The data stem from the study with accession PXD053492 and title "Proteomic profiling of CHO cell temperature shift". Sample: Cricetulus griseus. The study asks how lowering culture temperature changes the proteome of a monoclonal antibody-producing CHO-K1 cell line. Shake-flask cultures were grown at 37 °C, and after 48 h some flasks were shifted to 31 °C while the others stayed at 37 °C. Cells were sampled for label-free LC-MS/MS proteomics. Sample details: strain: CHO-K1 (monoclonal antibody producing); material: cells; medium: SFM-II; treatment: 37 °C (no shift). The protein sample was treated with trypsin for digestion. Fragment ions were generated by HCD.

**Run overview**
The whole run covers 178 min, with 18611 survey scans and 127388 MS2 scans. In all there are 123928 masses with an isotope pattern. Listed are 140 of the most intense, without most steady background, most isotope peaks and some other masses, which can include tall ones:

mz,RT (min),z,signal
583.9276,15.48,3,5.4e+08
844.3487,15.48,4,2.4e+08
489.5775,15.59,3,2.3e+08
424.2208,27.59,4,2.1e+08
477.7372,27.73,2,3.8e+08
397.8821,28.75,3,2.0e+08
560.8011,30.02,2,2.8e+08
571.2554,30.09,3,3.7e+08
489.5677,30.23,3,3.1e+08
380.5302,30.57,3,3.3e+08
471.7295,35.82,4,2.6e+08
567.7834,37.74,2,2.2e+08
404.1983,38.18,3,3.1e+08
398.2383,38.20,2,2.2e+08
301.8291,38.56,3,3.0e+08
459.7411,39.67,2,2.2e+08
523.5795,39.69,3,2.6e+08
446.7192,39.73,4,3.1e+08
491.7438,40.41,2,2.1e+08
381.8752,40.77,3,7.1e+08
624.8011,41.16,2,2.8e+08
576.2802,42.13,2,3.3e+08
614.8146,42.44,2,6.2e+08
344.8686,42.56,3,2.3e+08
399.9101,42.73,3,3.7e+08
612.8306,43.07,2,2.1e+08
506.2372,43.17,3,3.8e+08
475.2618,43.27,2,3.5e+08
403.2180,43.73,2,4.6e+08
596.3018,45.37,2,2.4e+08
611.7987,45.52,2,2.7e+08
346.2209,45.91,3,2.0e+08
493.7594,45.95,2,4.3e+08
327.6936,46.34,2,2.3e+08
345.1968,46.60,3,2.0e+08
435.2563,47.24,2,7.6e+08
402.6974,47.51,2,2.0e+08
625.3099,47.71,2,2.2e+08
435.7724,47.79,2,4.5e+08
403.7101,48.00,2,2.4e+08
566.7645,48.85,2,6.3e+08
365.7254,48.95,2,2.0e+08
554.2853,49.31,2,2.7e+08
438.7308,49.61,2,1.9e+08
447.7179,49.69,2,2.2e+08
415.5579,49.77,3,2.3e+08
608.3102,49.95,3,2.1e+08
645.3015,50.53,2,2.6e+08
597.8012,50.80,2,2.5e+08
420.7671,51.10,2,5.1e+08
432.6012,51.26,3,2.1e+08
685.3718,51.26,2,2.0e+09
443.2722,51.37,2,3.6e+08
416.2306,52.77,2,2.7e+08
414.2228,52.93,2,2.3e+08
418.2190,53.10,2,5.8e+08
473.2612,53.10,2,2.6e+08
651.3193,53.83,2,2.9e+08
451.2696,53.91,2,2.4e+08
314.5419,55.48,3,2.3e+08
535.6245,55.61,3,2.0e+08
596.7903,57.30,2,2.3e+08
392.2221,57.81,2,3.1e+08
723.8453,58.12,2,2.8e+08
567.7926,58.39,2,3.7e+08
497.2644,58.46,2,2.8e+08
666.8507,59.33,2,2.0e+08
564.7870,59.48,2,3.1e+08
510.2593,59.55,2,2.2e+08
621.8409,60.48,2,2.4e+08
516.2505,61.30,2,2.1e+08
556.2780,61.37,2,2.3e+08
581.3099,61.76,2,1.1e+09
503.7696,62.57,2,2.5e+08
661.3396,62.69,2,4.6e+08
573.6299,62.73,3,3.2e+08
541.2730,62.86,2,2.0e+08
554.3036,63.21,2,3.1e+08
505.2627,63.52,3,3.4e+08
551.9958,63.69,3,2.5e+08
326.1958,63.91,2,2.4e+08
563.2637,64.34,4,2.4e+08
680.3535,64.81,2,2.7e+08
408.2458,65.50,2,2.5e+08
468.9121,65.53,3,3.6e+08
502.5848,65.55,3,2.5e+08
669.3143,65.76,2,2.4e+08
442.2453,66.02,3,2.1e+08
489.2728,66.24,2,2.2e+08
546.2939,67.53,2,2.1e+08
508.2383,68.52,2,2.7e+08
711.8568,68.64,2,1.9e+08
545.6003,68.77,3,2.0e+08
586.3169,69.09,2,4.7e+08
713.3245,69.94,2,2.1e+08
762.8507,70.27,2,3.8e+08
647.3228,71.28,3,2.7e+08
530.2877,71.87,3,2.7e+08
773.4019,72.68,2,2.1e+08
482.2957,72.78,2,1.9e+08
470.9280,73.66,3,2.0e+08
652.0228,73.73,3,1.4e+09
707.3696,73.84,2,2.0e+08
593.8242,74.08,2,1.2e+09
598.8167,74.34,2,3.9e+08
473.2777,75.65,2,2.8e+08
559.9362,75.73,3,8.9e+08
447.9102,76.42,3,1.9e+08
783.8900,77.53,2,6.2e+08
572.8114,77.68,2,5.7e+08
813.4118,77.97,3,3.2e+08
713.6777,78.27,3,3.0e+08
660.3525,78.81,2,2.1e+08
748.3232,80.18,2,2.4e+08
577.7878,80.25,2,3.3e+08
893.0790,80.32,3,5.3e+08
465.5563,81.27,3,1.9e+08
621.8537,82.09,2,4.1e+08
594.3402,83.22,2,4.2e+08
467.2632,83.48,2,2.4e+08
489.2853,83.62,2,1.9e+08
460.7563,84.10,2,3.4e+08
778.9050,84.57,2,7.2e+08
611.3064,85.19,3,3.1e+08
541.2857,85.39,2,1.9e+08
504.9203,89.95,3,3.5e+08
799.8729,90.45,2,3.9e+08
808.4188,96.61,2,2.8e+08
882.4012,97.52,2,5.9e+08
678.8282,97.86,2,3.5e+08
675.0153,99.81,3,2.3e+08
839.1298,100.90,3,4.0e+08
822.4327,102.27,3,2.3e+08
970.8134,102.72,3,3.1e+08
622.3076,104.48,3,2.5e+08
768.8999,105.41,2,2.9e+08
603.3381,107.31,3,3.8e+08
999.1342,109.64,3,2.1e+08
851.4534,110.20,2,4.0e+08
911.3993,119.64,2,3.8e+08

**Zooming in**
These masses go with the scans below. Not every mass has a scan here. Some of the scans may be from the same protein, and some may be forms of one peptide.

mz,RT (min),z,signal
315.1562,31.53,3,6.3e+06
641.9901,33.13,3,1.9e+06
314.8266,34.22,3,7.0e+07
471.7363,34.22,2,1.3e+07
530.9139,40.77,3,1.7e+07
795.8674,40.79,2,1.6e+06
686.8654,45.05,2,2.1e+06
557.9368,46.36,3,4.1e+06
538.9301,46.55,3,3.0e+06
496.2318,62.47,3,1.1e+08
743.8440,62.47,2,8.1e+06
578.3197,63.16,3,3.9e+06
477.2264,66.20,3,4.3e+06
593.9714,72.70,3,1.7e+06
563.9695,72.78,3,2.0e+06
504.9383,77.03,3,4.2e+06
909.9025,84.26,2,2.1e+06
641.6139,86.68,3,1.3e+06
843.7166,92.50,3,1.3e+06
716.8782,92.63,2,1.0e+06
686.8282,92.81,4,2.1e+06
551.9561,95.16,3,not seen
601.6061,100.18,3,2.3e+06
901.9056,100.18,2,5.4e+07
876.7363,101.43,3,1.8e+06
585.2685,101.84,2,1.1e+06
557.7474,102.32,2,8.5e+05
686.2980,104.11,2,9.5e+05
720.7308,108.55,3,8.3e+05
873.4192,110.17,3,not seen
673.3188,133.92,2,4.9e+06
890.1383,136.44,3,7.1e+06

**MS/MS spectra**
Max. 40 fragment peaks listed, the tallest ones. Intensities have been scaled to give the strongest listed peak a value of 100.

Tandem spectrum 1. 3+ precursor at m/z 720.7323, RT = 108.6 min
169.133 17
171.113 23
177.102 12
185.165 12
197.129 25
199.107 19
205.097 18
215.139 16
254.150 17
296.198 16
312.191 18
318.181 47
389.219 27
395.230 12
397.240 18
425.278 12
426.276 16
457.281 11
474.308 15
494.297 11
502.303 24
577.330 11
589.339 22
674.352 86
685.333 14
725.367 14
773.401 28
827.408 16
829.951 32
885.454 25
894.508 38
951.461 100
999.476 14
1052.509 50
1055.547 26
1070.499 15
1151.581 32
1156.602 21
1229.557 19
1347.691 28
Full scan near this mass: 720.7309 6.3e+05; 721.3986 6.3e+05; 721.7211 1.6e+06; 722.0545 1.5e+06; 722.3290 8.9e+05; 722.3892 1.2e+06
Interpretation: GFLLALPTPVVTPEAAAEAHR
ID confidence: highly likely, 90%
Fragment annotation: int(PV-28) (169.133); int(PT-28) (171.113); a2 (177.102); int(PV) (197.129); int(PT) (199.107); b2 (205.097); int(PVV) (296.198); int(LPT) (312.191); b3 (318.181); int(PTPV) (395.230); int(TPVV) (397.240); a5 (474.308); int(PTPVV) (494.297); b5 (502.303); y13^2 (674.352); y7 (725.367); y15^2 (773.401); y16^2 (829.951); y9 (951.461); y10 (1052.509); y11 (1151.581); y13 (1347.691)

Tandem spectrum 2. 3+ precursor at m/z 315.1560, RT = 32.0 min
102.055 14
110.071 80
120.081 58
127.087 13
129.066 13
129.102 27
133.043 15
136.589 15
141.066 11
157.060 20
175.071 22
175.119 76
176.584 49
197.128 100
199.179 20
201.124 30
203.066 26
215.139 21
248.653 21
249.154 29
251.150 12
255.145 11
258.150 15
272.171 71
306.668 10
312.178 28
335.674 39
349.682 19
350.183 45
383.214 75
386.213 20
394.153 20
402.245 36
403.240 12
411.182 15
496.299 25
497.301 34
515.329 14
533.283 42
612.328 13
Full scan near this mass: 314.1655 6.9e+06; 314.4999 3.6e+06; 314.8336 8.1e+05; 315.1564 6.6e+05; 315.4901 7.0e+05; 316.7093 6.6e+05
Interpretation: C(cam)LHFNPR
ID confidence: almost certain, 99%
Fragment annotation: H immonium (110.071); F immonium (120.081); a1 (133.043); y2^2 (136.589); y1 (175.119); y2-17 (255.145); y2 (272.171); y5^2 (335.674); y3 (386.213); b3 (411.182); y4 (533.283)

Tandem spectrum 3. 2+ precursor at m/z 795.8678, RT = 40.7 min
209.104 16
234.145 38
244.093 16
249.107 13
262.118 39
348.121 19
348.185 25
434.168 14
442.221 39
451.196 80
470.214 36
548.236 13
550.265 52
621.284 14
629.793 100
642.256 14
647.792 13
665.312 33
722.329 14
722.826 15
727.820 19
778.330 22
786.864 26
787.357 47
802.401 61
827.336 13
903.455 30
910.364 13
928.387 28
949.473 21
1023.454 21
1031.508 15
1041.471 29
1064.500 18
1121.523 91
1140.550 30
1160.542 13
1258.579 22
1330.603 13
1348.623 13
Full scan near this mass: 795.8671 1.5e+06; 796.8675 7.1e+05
Interpretation: FNAHGDANTIVCNSK
ID confidence: almost certain, 99%
Fragment annotation: int(AH) (209.104); y2 (234.145); int(GDA) (244.093); b2 (262.118); y3 (348.185); y4-17 (434.168); a4 (442.221); y4 (451.196); b4 (470.214); y5 (550.265); y12-17^2 (621.284); y12^2 (629.793); b6 (642.256); y13^2 (665.312); y14^2 (722.329); y14^2 isotope (722.826); precursor-18^2 (786.864); precursor-17^2 (787.357); b8 (827.336); b9 (928.387); y9 (949.473); b10-18 (1023.454); b10 (1041.471); y10 (1064.500); y11 (1121.523); b11 (1140.550); y12 (1258.579)

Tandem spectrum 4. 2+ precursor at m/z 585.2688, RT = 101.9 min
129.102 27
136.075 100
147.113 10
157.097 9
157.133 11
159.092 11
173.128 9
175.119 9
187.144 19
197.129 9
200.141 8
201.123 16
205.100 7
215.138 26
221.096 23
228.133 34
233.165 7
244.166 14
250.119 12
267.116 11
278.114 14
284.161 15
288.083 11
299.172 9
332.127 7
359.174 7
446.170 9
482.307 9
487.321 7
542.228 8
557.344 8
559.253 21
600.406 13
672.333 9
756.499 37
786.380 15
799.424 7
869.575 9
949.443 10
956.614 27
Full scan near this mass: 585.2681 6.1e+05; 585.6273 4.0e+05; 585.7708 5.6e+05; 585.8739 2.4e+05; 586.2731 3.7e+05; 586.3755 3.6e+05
Interpretation: LNMEAINYMA
ID confidence: almost certain, 99%
Fragment annotation: Y immonium (136.075); a2 (200.141); y2 (221.096); b2 (228.133); int(AIN) (299.172); int(MEA) (332.127); b3 (359.174); int(NMEA) (446.170); b5-17 (542.228); b5 (559.253); b6 (672.333); b7 (786.380); b8 (949.443)

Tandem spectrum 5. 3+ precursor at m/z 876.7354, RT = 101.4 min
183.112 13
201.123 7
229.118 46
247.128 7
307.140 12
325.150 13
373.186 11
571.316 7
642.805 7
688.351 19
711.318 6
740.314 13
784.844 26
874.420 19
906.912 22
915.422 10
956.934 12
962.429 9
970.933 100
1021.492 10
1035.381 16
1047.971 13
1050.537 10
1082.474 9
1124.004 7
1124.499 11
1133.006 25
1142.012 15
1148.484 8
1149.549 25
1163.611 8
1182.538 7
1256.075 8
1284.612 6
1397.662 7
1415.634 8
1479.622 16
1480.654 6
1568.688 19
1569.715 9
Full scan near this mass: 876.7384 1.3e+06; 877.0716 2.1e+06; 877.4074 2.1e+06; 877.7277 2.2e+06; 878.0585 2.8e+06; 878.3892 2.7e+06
Interpretation: DNGAWGTEHREPAFPFQPGSTVEV
ID confidence: highly likely, 90%
Fragment annotation: int(TV-18) (183.112); int(TV) (201.123); y2-18 (229.118); y2 (247.128); int(PFQ) (373.186); y7 (688.351); b13^2 (711.318); b14^2 (784.844); b16^2 (906.912); b17-17^2 (962.429); b17^2 (970.933); b19^2 (1047.971); b20-18^2 (1082.474); b10 (1124.499); b21-18^2 (1133.006); b21^2 (1142.012); b22-18^2 (1182.538); b23^2 (1256.075); b14 (1568.688)

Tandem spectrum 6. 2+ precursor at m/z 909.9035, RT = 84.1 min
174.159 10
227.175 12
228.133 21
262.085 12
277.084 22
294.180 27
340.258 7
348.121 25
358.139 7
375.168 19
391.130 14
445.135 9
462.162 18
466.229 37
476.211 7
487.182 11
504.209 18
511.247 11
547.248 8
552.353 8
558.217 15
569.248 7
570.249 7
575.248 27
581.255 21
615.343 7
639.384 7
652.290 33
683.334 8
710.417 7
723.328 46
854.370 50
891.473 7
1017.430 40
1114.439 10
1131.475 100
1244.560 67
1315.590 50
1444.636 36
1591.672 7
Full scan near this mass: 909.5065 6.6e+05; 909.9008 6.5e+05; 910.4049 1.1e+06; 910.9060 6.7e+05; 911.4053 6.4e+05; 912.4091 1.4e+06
Interpretation: LNM(ox)EAINYMAADGDFK
ID confidence: almost certain, 99%
Fragment annotation: b2 (228.133); int(NM(ox)) (262.085); int(M(ox)E) (277.084); y2 (294.180); int(M(ox)EA) (348.121); b3-17 (358.139); b3 (375.168); int(NM(ox)E) (391.130); int(NM(ox)EA) (462.162); y4 (466.229); b4-17 (487.182); b4 (504.209); b5-64 (511.247); b5-17 (558.217); b5 (575.248); y5 (581.255); y6 (652.290); y7 (723.328); y8 (854.370); y9 (1017.430); y10-17 (1114.439); y10 (1131.475); y11 (1244.560); y12 (1315.590); y13 (1444.636); y14 (1591.672)

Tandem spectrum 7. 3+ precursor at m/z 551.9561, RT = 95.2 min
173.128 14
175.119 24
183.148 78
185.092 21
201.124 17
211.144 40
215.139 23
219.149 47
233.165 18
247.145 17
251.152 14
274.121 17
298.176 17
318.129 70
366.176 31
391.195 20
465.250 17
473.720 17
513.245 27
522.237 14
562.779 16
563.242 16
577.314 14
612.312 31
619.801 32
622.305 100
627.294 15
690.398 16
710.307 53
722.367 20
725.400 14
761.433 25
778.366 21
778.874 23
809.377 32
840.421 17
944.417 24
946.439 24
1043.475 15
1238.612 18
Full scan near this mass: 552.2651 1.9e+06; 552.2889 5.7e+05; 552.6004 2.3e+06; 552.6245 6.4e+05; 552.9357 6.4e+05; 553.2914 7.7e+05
Interpretation: PLSLPSLHVFGDTDR
ID confidence: almost certain, 99%
Fragment annotation: int(LS-28) (173.128); y1 (175.119); a2 (183.148); int(PS) (185.092); int(LS) (201.124); b2 (211.144); int(VF-28) (219.149); int(VF) (247.145); int(LH) (251.152); b3 (298.176); y3 (391.195); y8^2 (473.720); y5 (563.242); y11^2 (622.305); y6 (710.307); y13^2 (722.367); y7 (809.377); y8 (946.439)

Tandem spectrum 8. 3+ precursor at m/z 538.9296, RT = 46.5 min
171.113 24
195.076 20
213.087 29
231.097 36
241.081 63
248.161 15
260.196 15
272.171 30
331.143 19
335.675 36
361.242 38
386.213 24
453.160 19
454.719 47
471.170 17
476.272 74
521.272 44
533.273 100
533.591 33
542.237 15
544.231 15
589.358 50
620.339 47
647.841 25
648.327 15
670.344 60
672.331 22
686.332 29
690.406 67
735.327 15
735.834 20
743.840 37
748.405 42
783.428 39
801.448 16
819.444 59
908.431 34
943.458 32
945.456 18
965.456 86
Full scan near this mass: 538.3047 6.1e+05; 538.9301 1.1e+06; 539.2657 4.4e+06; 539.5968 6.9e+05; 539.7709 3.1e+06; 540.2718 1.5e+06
Relative to scan 2, the neutral mass is about 671.32 Da heavier. Shared peaks include scan 2's y2, y3, y4 and y5^2.
Interpretation: KDSNNLC(cam)LHFNPR
ID confidence: almost certain, 99%
Fragment annotation: y2 (272.171); y5^2 (335.675); y3 (386.213); y4 (533.273); y5 (670.344); b6 (672.331); y11^2 (686.332); y12-17^2 (735.327); y12-17^2 isotope (735.834); y12^2 (743.840); y6 (783.428); y7 (943.458); b8 (945.456)

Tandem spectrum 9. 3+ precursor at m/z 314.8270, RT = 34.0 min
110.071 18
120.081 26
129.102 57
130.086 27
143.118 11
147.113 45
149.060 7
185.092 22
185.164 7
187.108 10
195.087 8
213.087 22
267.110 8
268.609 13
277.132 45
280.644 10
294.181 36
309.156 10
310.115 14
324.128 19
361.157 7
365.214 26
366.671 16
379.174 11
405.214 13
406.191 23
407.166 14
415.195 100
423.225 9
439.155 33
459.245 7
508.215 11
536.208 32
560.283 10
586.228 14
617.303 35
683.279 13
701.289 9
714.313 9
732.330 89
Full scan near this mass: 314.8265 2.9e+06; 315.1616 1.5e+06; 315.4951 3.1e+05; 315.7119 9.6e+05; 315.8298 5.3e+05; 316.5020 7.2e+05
Interpretation: LPDGHEFK
ID confidence: almost certain, 99%
Fragment annotation: H immonium (110.071); F immonium (120.081); y1-18 (129.102); y1-17 (130.086); y1 (147.113); int(PD-28) (185.092); int(GH) (195.087); int(PD) (213.087); int(HE) (267.110); y7^3 (277.132); y4^2 (280.644); y2 (294.181); y5^2 (309.156); int(DGH) (310.115); int(GHE) (324.128); y6^2 (366.671); y3-18 (405.214); int(PDGH) (407.166); y7^2 (415.195); y3 (423.225); int(DGHE) (439.155); int(PDGHE) (536.208); y4 (560.283); y5 (617.303); int(PDGHEF) (683.279); y6-18 (714.313); y6 (732.330)

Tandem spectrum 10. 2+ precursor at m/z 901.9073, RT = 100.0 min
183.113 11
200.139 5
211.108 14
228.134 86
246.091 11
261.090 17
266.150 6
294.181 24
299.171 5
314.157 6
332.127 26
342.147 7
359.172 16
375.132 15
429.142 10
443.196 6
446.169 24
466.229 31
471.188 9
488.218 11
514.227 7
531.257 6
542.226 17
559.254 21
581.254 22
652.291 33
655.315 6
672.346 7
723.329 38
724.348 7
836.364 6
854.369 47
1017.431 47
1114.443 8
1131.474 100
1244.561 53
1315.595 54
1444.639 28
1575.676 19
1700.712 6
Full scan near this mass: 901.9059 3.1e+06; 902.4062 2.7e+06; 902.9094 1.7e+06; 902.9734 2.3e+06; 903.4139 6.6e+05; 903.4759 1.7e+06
Against scan 6, this peptide measures about 15.99 Da lighter. Recurring here: that scan's y6, y7, y8, y9, y10, y11, y12 and y13. Shifted by that mass: scan 6's b3 to 359.172, b4 to 488.218, b5 to 559.254, y14 to 1575.676.
Interpretation: LNMEAINYMAADGDFK
ID confidence: almost certain, 99%
Fragment annotation: a2 (200.139); b2-17 (211.108); b2 (228.134); int(NM) (246.091); int(ME) (261.090); y2 (294.181); int(AIN) (299.171); int(MEA) (332.127); b3-17 (342.147); b3 (359.172); int(NME) (375.132); int(NMEA) (446.169); y4 (466.229); b4-17 (471.188); b4 (488.218); a5 (531.257); b5-17 (542.226); b5 (559.254); y5 (581.254); y6 (652.291); b6-17 (655.315); y7 (723.329); y8-18 (836.364); y8 (854.369); y9 (1017.431); y10-17 (1114.443); y10 (1131.474); y11 (1244.561); y12 (1315.595); y13 (1444.639); y14 (1575.676)

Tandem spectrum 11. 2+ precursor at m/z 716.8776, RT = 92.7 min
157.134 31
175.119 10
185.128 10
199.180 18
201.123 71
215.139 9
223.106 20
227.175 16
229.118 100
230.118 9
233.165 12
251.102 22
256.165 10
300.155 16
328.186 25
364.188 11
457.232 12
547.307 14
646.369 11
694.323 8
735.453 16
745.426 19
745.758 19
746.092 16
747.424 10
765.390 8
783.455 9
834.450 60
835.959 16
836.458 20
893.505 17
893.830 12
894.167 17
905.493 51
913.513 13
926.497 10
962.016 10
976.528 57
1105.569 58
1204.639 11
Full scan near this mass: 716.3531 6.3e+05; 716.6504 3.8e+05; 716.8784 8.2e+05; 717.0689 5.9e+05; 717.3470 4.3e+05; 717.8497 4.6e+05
Interpretation: DLVEAASTVTEAVK
ID confidence: almost certain, 99%
Fragment annotation: a2 (201.123); b2 (229.118); int(VEA) (300.155); b3 (328.186); b4 (457.232); y5 (547.307); y6 (646.369); y7 (747.424); y8 (834.450); y9 (905.493); y10 (976.528); y11 (1105.569); y12 (1204.639)

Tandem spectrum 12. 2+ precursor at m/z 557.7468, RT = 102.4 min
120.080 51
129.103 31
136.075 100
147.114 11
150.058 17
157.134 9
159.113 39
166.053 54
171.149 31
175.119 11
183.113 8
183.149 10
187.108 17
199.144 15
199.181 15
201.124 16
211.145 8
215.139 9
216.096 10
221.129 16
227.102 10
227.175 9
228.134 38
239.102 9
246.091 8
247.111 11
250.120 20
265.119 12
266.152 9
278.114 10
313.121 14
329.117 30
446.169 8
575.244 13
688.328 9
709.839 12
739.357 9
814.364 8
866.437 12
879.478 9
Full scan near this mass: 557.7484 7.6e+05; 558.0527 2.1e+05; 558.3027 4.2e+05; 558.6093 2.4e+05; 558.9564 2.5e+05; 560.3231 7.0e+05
Against scan 6, the neutral mass is about 704.31 Da lighter. Shared peaks include scan 6's b2 and b5. Moved by the same mass: that scan's y8 to 150.058 (y1 here), y9 to 313.121 (y2 here).
Interpretation: LNM(ox)EAINYM
ID confidence: highly likely, 95%
Fragment annotation: Y immonium (136.075); y1 (150.058); b2 (228.134); y2 (313.121); b5 (575.244); b6 (688.328)

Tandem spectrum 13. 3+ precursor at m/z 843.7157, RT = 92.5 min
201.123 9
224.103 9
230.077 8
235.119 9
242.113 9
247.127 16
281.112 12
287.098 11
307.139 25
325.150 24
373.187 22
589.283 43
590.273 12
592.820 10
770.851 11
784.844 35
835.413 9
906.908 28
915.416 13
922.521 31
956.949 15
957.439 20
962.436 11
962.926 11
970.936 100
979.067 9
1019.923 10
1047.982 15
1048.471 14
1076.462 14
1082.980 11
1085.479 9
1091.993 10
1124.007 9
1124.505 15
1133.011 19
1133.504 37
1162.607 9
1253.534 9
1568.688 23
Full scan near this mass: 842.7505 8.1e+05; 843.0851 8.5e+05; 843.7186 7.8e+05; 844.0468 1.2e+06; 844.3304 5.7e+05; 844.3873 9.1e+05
Against scan 5, the neutral mass is about 99.06 Da lighter. Shared peaks include scan 5's b14, b14^2, b16^2, b17^2 and b19^2. Moved by the same mass: that scan's y7 to 589.283 (y6 here).
Interpretation: DNGAWGTEHREPAFPFQPGSTVE
ID confidence: highly likely, 90%
Fragment annotation: int(TV) (201.123); int(PGS-18) (224.103); b2 (230.077); int(PGS) (242.113); y2 (247.127); b3 (287.098); int(PFQ) (373.187); y6 (589.283); b14^2 (784.844); b16^2 (906.908); b17^2 (970.936); b19^2 (1047.982); b20-17^2 (1082.980); b21-18^2 (1133.011); b21-17^2 (1133.504); b11 (1253.534); b14 (1568.688)

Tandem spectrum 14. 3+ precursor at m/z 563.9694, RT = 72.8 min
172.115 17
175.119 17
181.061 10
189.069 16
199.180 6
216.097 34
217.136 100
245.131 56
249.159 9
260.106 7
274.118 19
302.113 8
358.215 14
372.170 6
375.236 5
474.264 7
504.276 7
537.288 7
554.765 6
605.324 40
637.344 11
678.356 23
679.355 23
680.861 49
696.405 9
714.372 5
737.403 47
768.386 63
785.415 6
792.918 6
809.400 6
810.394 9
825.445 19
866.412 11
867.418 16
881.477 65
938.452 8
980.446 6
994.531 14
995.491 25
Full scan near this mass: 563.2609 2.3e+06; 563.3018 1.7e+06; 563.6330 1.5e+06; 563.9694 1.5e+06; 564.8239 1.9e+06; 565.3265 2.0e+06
Interpretation: SQISSINSDIEALRR at M+1
ID confidence: highly likely, 90%
Fragment annotation: y1 (175.119); b2 (216.097); y9^2 (537.288); y11^2 (637.344); y12^2 (680.861); y13^2 (737.403); y14-17^2 (792.918)
Probable second peptide in the scan: MGAGMGFGLER/2 at m/z 563.26, with b2 (189.069); b3 (260.106); y4 (474.264); y6 (678.356); y7 (809.400); y8 (866.412)

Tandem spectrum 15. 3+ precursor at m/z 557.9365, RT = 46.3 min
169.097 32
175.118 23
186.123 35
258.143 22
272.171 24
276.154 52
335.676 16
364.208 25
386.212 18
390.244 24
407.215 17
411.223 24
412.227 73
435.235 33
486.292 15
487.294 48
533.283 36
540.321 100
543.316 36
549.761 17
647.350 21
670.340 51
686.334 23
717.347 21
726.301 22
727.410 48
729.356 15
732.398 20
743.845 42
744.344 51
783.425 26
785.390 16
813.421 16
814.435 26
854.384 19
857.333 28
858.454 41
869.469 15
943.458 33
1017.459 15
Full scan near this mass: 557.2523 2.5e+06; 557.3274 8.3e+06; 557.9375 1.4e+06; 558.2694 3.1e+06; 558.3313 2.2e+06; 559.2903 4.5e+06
Compared with scan 8, this peptide measures about 57.02 Da heavier. Recurring here: that scan's y3, y4, y5, y5^2, y6, y7, y11^2 and y12^2. Shifted by that mass: that scan's b6 to 729.356 (b7 here).
Interpretation: GKDSNNLC(cam)LHFNPR
ID confidence: almost certain, 99%
Fragment annotation: b2-17 (169.097); y1 (175.118); b2 (186.123); y2 (272.171); y5^2 (335.676); y3 (386.212); y4 (533.283); y5 (670.340); y11^2 (686.334); b7 (729.356); y12^2 (743.845); y12^2 isotope (744.344); y6 (783.425); y7 (943.458)

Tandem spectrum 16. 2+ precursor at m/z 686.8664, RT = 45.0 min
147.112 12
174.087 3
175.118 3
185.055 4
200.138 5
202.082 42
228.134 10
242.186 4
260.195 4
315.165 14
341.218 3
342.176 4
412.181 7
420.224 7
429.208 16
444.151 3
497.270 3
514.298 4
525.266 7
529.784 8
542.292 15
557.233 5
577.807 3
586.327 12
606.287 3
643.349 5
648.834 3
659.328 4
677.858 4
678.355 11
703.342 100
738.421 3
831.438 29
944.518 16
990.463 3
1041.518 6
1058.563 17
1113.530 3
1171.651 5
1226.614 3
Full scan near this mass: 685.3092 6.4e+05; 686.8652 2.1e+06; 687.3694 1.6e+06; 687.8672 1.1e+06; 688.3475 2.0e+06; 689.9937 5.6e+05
Interpretation: SNLNLKPGEC(cam)LK
ID confidence: almost certain, 99%
Fragment annotation: y1 (147.112); a2 (174.087); b2-17 (185.055); int(NL-28) (200.138); b2 (202.082); int(NL) (228.134); y2-18 (242.186); y2 (260.195); b3 (315.165); int(LNL) (341.218); int(NLN) (342.176); b4-17 (412.181); y3 (420.224); b4 (429.208); int(PGEC(cam)) (444.151); a5 (514.298); b5-17 (525.266); y9^2 (529.784); b5 (542.292); int(PGEC(cam)L) (557.233); y10^2 (586.327); y5 (606.287); y11^2 (643.349); precursor-18^2 (677.858); precursor-17^2 (678.355); y6 (703.342); y7 (831.438); y8 (944.518); y9 (1058.563); b10 (1113.530); y10 (1171.651); b11 (1226.614)

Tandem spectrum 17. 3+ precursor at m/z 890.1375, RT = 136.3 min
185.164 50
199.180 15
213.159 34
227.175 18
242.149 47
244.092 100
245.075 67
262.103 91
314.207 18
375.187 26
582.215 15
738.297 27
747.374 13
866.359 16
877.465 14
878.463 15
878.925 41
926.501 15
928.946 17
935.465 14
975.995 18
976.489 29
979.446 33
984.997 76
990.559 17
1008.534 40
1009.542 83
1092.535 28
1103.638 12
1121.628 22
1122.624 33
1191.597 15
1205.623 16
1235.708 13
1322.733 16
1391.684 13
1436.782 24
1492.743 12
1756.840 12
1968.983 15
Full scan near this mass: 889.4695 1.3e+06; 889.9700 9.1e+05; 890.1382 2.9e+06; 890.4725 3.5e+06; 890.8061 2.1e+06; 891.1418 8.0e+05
Interpretation: IVTYTGELLLQGVHDDVDIVLLQD
ID confidence: highly likely, 90%
Fragment annotation: a2 (185.164); int(LL-28) (199.180); b2 (213.159); int(LL) (227.175); int(LQ) (242.149); y2-18 (244.092); y2-17 (245.075); y2 (262.103); b3 (314.207); y3 (375.187); b8 (877.465); b8 isotope (878.463); b18-18^2 (975.995); b18-17^2 (976.489); b18^2 (984.997); y18-18^2 (1008.534); b10 (1103.638); b18 (1968.983)

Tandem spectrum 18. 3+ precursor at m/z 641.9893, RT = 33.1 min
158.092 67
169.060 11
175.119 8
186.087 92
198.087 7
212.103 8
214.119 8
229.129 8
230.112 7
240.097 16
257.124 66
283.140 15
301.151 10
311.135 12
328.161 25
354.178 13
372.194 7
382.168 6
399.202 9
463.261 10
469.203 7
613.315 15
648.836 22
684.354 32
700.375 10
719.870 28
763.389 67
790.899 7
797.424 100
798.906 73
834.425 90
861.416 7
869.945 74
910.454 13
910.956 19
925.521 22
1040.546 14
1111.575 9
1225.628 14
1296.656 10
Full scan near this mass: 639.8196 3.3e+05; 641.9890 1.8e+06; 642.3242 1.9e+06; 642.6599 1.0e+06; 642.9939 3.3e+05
Interpretation: NAAAASAAANADKPGPVNGTR
ID confidence: almost certain, 99%
Fragment annotation: a2 (158.092); b2-17 (169.060); y1 (175.119); b2 (186.087); int(AAS-18) (212.103); int(VN) (214.119); a3 (229.129); int(AAS) (230.112); b3-17 (240.097); b3 (257.124); int(AAAS) (301.151); b4-17 (311.135); b4 (328.161); b5-17 (382.168); b5 (399.202); y9^2 (463.261); b6-17 (469.203); y12^2 (613.315); y13^2 (648.836); y14^2 (684.354); y7 (700.375); y15^2 (719.870); y16^2 (763.389); y8 (797.424); y17^2 (798.906); y18^2 (834.425); y19^2 (869.945); y9 (925.521); y10 (1040.546); y11 (1111.575); y12 (1225.628); y13 (1296.656)

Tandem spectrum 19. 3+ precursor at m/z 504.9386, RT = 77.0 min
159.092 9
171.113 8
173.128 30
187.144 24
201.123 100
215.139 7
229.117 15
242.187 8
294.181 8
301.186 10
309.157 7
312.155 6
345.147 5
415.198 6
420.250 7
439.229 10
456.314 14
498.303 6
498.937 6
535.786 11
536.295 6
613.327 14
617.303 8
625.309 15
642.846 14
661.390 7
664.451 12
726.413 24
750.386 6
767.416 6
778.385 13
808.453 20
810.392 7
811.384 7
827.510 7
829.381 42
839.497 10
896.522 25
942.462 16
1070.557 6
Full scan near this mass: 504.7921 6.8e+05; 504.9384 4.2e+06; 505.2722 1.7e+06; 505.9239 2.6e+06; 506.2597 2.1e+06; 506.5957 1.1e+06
Against scan 9, the neutral mass is about 570.33 Da heavier. Shared peaks include that scan's y2, y5, y5^2 and y7^2.
Interpretation: DLTIKLPDGHEFK
ID confidence: almost certain, 99%
Fragment annotation: int(LT-28) (187.144); a2 (201.123); int(LT) (215.139); b2 (229.117); int(IK) (242.187); y2 (294.181); y5^2 (309.157); b3-18 (312.155); y7^2 (415.198); int(LTIK) (456.314); precursor-18^3 (498.937); y9^2 (535.786); y5 (617.303); y11^2 (642.846); y7-18 (811.384); y7 (829.381); b8 (896.522); y8 (942.462); y9 (1070.557)

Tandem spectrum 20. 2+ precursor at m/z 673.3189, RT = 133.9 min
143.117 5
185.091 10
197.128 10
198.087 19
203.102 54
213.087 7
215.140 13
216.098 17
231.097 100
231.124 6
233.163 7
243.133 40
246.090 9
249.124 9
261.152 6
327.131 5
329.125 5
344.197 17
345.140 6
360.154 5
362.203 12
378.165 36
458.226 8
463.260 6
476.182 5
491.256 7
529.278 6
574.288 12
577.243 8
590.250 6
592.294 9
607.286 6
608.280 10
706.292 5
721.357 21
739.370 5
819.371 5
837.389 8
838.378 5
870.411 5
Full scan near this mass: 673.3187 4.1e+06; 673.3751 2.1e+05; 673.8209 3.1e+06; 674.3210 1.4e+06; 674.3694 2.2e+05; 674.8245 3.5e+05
Interpretation: no peptide assigned

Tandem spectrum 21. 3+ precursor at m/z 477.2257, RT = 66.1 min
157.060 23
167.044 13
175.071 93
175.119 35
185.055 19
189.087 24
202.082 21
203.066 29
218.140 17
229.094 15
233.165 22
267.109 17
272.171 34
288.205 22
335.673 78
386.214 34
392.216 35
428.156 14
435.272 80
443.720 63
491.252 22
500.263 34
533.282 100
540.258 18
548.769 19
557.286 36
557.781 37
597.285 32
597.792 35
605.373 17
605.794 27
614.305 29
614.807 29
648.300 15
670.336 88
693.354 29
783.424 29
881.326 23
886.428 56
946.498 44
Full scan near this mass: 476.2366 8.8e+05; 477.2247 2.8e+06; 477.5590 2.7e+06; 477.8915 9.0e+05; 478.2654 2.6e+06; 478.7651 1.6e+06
Compared with scan 8, this peptide measures about 185.11 Da lighter. Shared peaks include scan 8's y2, y3, y4, y5, y5^2 and y6.
Interpretation: DSNNLCLHFNPR
ID confidence: almost certain, 99%
Fragment annotation: a2 (175.071); y1 (175.119); b2-18 (185.055); int(SN) (202.082); b2 (203.066); int(NN) (229.094); y2 (272.171); y5^2 (335.673); y3 (386.214); y6^2 (392.216); y7^2 (443.720); y8^2 (500.263); y4 (533.282); y9-17^2 (548.769); y9^2 (557.286); y10-17^2 (605.794); y10^2 (614.305); y10^2 isotope (614.807); y5 (670.336); y6 (783.424); y7 (886.428)

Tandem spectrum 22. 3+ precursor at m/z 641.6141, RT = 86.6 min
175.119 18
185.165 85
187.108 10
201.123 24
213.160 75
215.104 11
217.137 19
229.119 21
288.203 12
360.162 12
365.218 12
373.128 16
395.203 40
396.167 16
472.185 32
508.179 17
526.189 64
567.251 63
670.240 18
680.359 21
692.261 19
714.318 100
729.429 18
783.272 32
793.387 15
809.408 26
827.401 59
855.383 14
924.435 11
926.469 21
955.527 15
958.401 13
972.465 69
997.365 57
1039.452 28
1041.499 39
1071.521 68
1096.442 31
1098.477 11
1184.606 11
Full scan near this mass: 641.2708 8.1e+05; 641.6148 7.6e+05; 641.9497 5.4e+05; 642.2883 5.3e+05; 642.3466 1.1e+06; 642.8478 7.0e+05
Interpretation: HDGSEPC(cam)VDVLFGDGYR
ID confidence: almost certain, 99%
Fragment annotation: y1 (175.119); int(VL-28) (185.165); int(VD-28) (187.108); int(VL) (213.160); int(VD) (215.104); y3 (395.203); int(PC(cam)VD) (472.185); b5-18 (508.179); b5 (526.189); y5 (567.251); y6 (714.318); b7 (783.272); y7 (827.401); y8 (926.469); b9 (997.365); y9 (1041.499); b10 (1096.442)

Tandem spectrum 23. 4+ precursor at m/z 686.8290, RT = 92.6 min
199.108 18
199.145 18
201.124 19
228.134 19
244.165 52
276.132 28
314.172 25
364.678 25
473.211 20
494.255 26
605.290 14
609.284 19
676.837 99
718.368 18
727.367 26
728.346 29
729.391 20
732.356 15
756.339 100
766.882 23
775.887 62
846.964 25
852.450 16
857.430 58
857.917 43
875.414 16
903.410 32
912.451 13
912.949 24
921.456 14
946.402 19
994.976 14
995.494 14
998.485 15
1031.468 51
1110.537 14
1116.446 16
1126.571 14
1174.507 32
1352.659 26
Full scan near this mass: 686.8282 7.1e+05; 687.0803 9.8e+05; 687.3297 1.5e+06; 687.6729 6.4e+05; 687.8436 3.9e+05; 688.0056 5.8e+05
Interpretation: SRGDGPWFQYPTPEKEFIDYSPK
ID confidence: almost certain, 99%
Fragment annotation: int(PT) (199.108); y2 (244.165); int(FQ) (276.132); y3-17 (314.172); b5 (473.211); y4 (494.255); y5 (609.284); y11^2 (676.837); y12-18^2 (718.368); y12^2 (727.367); a7 (728.346); b7 (756.339); y13-18^2 (766.882); y13^2 (775.887); y14^2 (857.430); a8 (875.414); b8 (903.410); y15-18^2 (912.451); y15-17^2 (912.949); y15^2 (921.456); y16^2 (994.976); y8 (998.485); b9 (1031.468); y9 (1126.571); y11 (1352.659)

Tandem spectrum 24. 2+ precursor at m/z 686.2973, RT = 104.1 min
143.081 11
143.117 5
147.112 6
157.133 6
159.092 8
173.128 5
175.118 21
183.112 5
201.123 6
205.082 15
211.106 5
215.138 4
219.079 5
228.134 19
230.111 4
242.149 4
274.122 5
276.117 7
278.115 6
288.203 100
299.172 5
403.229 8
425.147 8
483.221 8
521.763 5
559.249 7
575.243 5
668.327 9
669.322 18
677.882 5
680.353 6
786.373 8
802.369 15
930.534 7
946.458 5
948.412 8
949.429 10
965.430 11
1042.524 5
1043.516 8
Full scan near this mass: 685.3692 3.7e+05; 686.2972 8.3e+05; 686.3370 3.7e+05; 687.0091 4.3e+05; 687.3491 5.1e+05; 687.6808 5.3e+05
Compared with scan 6, this peptide measures about 447.21 Da lighter. Recurring here: that scan's b2 and b5. Shifted by that mass: that scan's y6 to 205.082 (y2 here), y7 to 276.117 (y3 here).
Interpretation: LNM(ox)EAINYMAAD
ID confidence: highly likely, 95%
Fragment annotation: y2 (205.082); b2-17 (211.106); b2 (228.134); int(MAA) (274.122); y3 (276.117); b5 (575.243); b7 (802.369); b8-17 (948.412); b8 (965.430)

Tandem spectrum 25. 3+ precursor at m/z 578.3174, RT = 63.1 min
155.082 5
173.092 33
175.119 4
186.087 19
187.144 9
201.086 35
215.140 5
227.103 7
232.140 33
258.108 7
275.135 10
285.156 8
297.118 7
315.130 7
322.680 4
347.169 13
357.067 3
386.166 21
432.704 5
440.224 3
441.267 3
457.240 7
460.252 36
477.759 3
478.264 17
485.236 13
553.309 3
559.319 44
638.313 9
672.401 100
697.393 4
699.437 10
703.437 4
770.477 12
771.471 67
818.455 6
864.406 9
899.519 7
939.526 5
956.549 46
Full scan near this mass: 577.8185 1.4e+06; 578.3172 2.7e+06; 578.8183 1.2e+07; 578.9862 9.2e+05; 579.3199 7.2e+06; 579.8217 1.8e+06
Interpretation: IVHAGC(cam)PEVAGPTLLAK
ID confidence: highly likely, 90%
Fragment annotation: b8^2 (432.704); b6 (638.313); y7 (699.437); y8 (770.477); b8 (864.406)
Probable second peptide in the scan: AEGQVLVLDGR/2 at m/z 578.82, with y1 (175.119); b2 (201.086); y2 (232.140); b3 (258.108); y3 (347.169); b4 (386.166); y4 (460.252); b5 (485.236); y5 (559.319); y6 (672.401); b7 (697.393); y7 (771.471); y9 (956.549)

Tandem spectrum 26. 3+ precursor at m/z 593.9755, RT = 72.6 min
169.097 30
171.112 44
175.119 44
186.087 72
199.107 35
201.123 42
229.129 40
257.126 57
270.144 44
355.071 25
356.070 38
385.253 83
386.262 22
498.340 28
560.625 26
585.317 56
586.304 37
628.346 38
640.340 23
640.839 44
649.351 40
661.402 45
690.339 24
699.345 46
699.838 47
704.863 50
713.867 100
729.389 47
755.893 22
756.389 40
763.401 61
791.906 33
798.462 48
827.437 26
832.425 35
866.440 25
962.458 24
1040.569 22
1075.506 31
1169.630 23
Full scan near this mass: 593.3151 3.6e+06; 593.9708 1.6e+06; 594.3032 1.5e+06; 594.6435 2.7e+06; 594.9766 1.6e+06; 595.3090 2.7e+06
Interpretation: TPALSVVDMHTGGEPLR
ID confidence: highly likely, 90%
Fragment annotation: a2 (171.112); y1 (175.119); b2 (199.107); b3 (270.144); y3 (385.253); y6 (628.346); y13-18^2 (690.339); y13^2 (699.345); y7 (729.389); y14^2 (755.893); y14^2 isotope (756.389); y8 (866.440)

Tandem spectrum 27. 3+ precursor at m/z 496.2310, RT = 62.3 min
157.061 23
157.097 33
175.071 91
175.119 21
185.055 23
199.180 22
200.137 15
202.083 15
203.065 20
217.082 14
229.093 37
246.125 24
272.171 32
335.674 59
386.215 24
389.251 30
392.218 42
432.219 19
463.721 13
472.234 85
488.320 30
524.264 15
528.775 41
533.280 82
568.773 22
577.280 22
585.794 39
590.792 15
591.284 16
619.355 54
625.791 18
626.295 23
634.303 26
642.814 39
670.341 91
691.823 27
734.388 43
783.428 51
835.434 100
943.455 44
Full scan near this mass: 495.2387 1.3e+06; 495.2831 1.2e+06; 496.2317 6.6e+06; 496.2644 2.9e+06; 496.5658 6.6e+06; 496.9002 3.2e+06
Relative to scan 21, the neutral mass is about 57.02 Da heavier. Shared peaks include that scan's y1, y2, y3, y4, y5, y5^2, y6 and y6^2. Moved by the same mass, divided by the ion's charge: scan 21's y7 to 943.455, y7^2 to 472.234, y8^2 to 528.775, y9^2 to 585.794, y10^2 to 642.814.
Interpretation: DSNNLC(cam)LHFNPR
ID confidence: almost certain, 99%
Fragment annotation: a2 (175.071); y1 (175.119); b2-18 (185.055); int(SN) (202.083); b2 (203.065); int(NN) (229.093); y2 (272.171); y5^2 (335.674); y3 (386.215); y6^2 (392.218); y7-17^2 (463.721); y7^2 (472.234); int(LC(cam)LH) (524.264); y8^2 (528.775); y4 (533.280); y9-17^2 (577.280); y9^2 (585.794); y10-17^2 (634.303); y10^2 (642.814); y5 (670.341); y6 (783.428); y7 (943.455)

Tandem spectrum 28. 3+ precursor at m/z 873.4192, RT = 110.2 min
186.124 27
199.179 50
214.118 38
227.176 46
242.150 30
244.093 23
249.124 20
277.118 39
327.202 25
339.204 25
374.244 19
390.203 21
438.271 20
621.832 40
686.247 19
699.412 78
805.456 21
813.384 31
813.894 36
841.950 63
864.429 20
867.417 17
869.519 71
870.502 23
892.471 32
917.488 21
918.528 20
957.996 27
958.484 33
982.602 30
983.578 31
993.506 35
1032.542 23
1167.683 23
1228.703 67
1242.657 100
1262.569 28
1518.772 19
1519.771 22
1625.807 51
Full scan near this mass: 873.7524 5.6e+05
Interpretation: QDMEQAMTPSEMANALGLPALKDR at M+1
ID confidence: highly likely, 90%
Fragment annotation: int(ALG) (242.150); b2 (244.093); int(GLPA) (339.204); b6-17 (686.247); y6 (699.412); y16^2 (841.950); precursor-17^3 (867.417); y8 (869.519); y17^2 (892.471); y18^2 (957.996); y9 (982.602); y19^2 (993.506); y11 (1167.683)

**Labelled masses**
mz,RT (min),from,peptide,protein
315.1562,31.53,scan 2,C(cam)LHFNPR,LGALS1
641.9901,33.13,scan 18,NAAAASAAANADKPGPVNGTR,Mrpl53
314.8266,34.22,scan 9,LPDGHEFK,LGALS1
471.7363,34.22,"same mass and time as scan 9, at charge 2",LPDGHEFK,LGALS1
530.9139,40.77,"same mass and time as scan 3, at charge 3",FNAHGDANTIVCNSK,LGALS1
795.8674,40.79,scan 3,FNAHGDANTIVCNSK,LGALS1
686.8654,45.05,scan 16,SNLNLKPGEC(cam)LK,LGALS1
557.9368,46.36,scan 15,GKDSNNLC(cam)LHFNPR,LGALS1
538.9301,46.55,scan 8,KDSNNLC(cam)LHFNPR,LGALS1
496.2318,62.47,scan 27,DSNNLC(cam)LHFNPR,LGALS1
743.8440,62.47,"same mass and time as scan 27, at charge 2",DSNNLC(cam)LHFNPR,LGALS1
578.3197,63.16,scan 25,IVHAGC(cam)PEVAGPTLLAK,trans-L-3-hydroxyproline dehydratase (A0A061I6S2)
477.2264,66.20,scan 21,DSNNLCLHFNPR,LGALS1
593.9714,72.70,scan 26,TPALSVVDMHTGGEPLR,trans-L-3-hydroxyproline dehydratase (A0A061I6S2)
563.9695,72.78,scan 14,SQISSINSDIEALRR at M+1,-
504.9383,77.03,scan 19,DLTIKLPDGHEFK,LGALS1
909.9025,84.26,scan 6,LNM(ox)EAINYMAADGDFK,LGALS1
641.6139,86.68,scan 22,HDGSEPC(cam)VDVLFGDGYR,Mrpl53
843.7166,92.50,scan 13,DNGAWGTEHREPAFPFQPGSTVE,LGALS1
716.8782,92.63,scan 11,DLVEAASTVTEAVK,trans-L-3-hydroxyproline dehydratase (A0A061I6S2)
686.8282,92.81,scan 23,SRGDGPWFQYPTPEKEFIDYSPK,Ndufb5
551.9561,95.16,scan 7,PLSLPSLHVFGDTDR,2-(3-amino-3-carboxypropyl)histidine synthase subunit 1 (G3HVC7)
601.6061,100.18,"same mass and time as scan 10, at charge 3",LNMEAINYMAADGDFK,LGALS1
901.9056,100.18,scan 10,LNMEAINYMAADGDFK,LGALS1
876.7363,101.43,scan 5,DNGAWGTEHREPAFPFQPGSTVEV,LGALS1
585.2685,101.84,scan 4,LNMEAINYMA,LGALS1
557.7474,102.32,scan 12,LNM(ox)EAINYM,LGALS1
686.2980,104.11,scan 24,LNM(ox)EAINYMAAD,LGALS1
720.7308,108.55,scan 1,GFLLALPTPVVTPEAAAEAHR,Phosphatidylinositol 3-kinase regulatory subunit beta-like protein (A0A061INF3)
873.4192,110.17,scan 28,QDMEQAMTPSEMANALGLPALKDR at M+1,Arl1
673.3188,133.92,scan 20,no label,-
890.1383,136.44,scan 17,IVTYTGELLLQGVHDDVDIVLLQD,Costars family protein ABRACL (G3GW53)

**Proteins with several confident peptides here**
- Scans 2, 3, 4, 5, 6, 8, 9, 10, 12, 13, 15, 16, 19, 21, 24 and 27: 14 peptides of Galectin-1 (LGALS1, P48538). These scans cover residues 8-19, 36-88, 96-108 and 113-128 of its 135 residues.
- Scans 11, 25 and 26: 3 peptides of trans-L-3-hydroxyproline dehydratase (H671_5g13685, A0A061I6S2). These scans cover residues 17-50 and 211-224 of its 657 residues.
- Scans 18 and 22: 2 peptides of Large ribosomal subunit protein mL53 (Mrpl53, A0A3L7H729). These scans cover residues 57-73 and 98-118 of its 119 residues.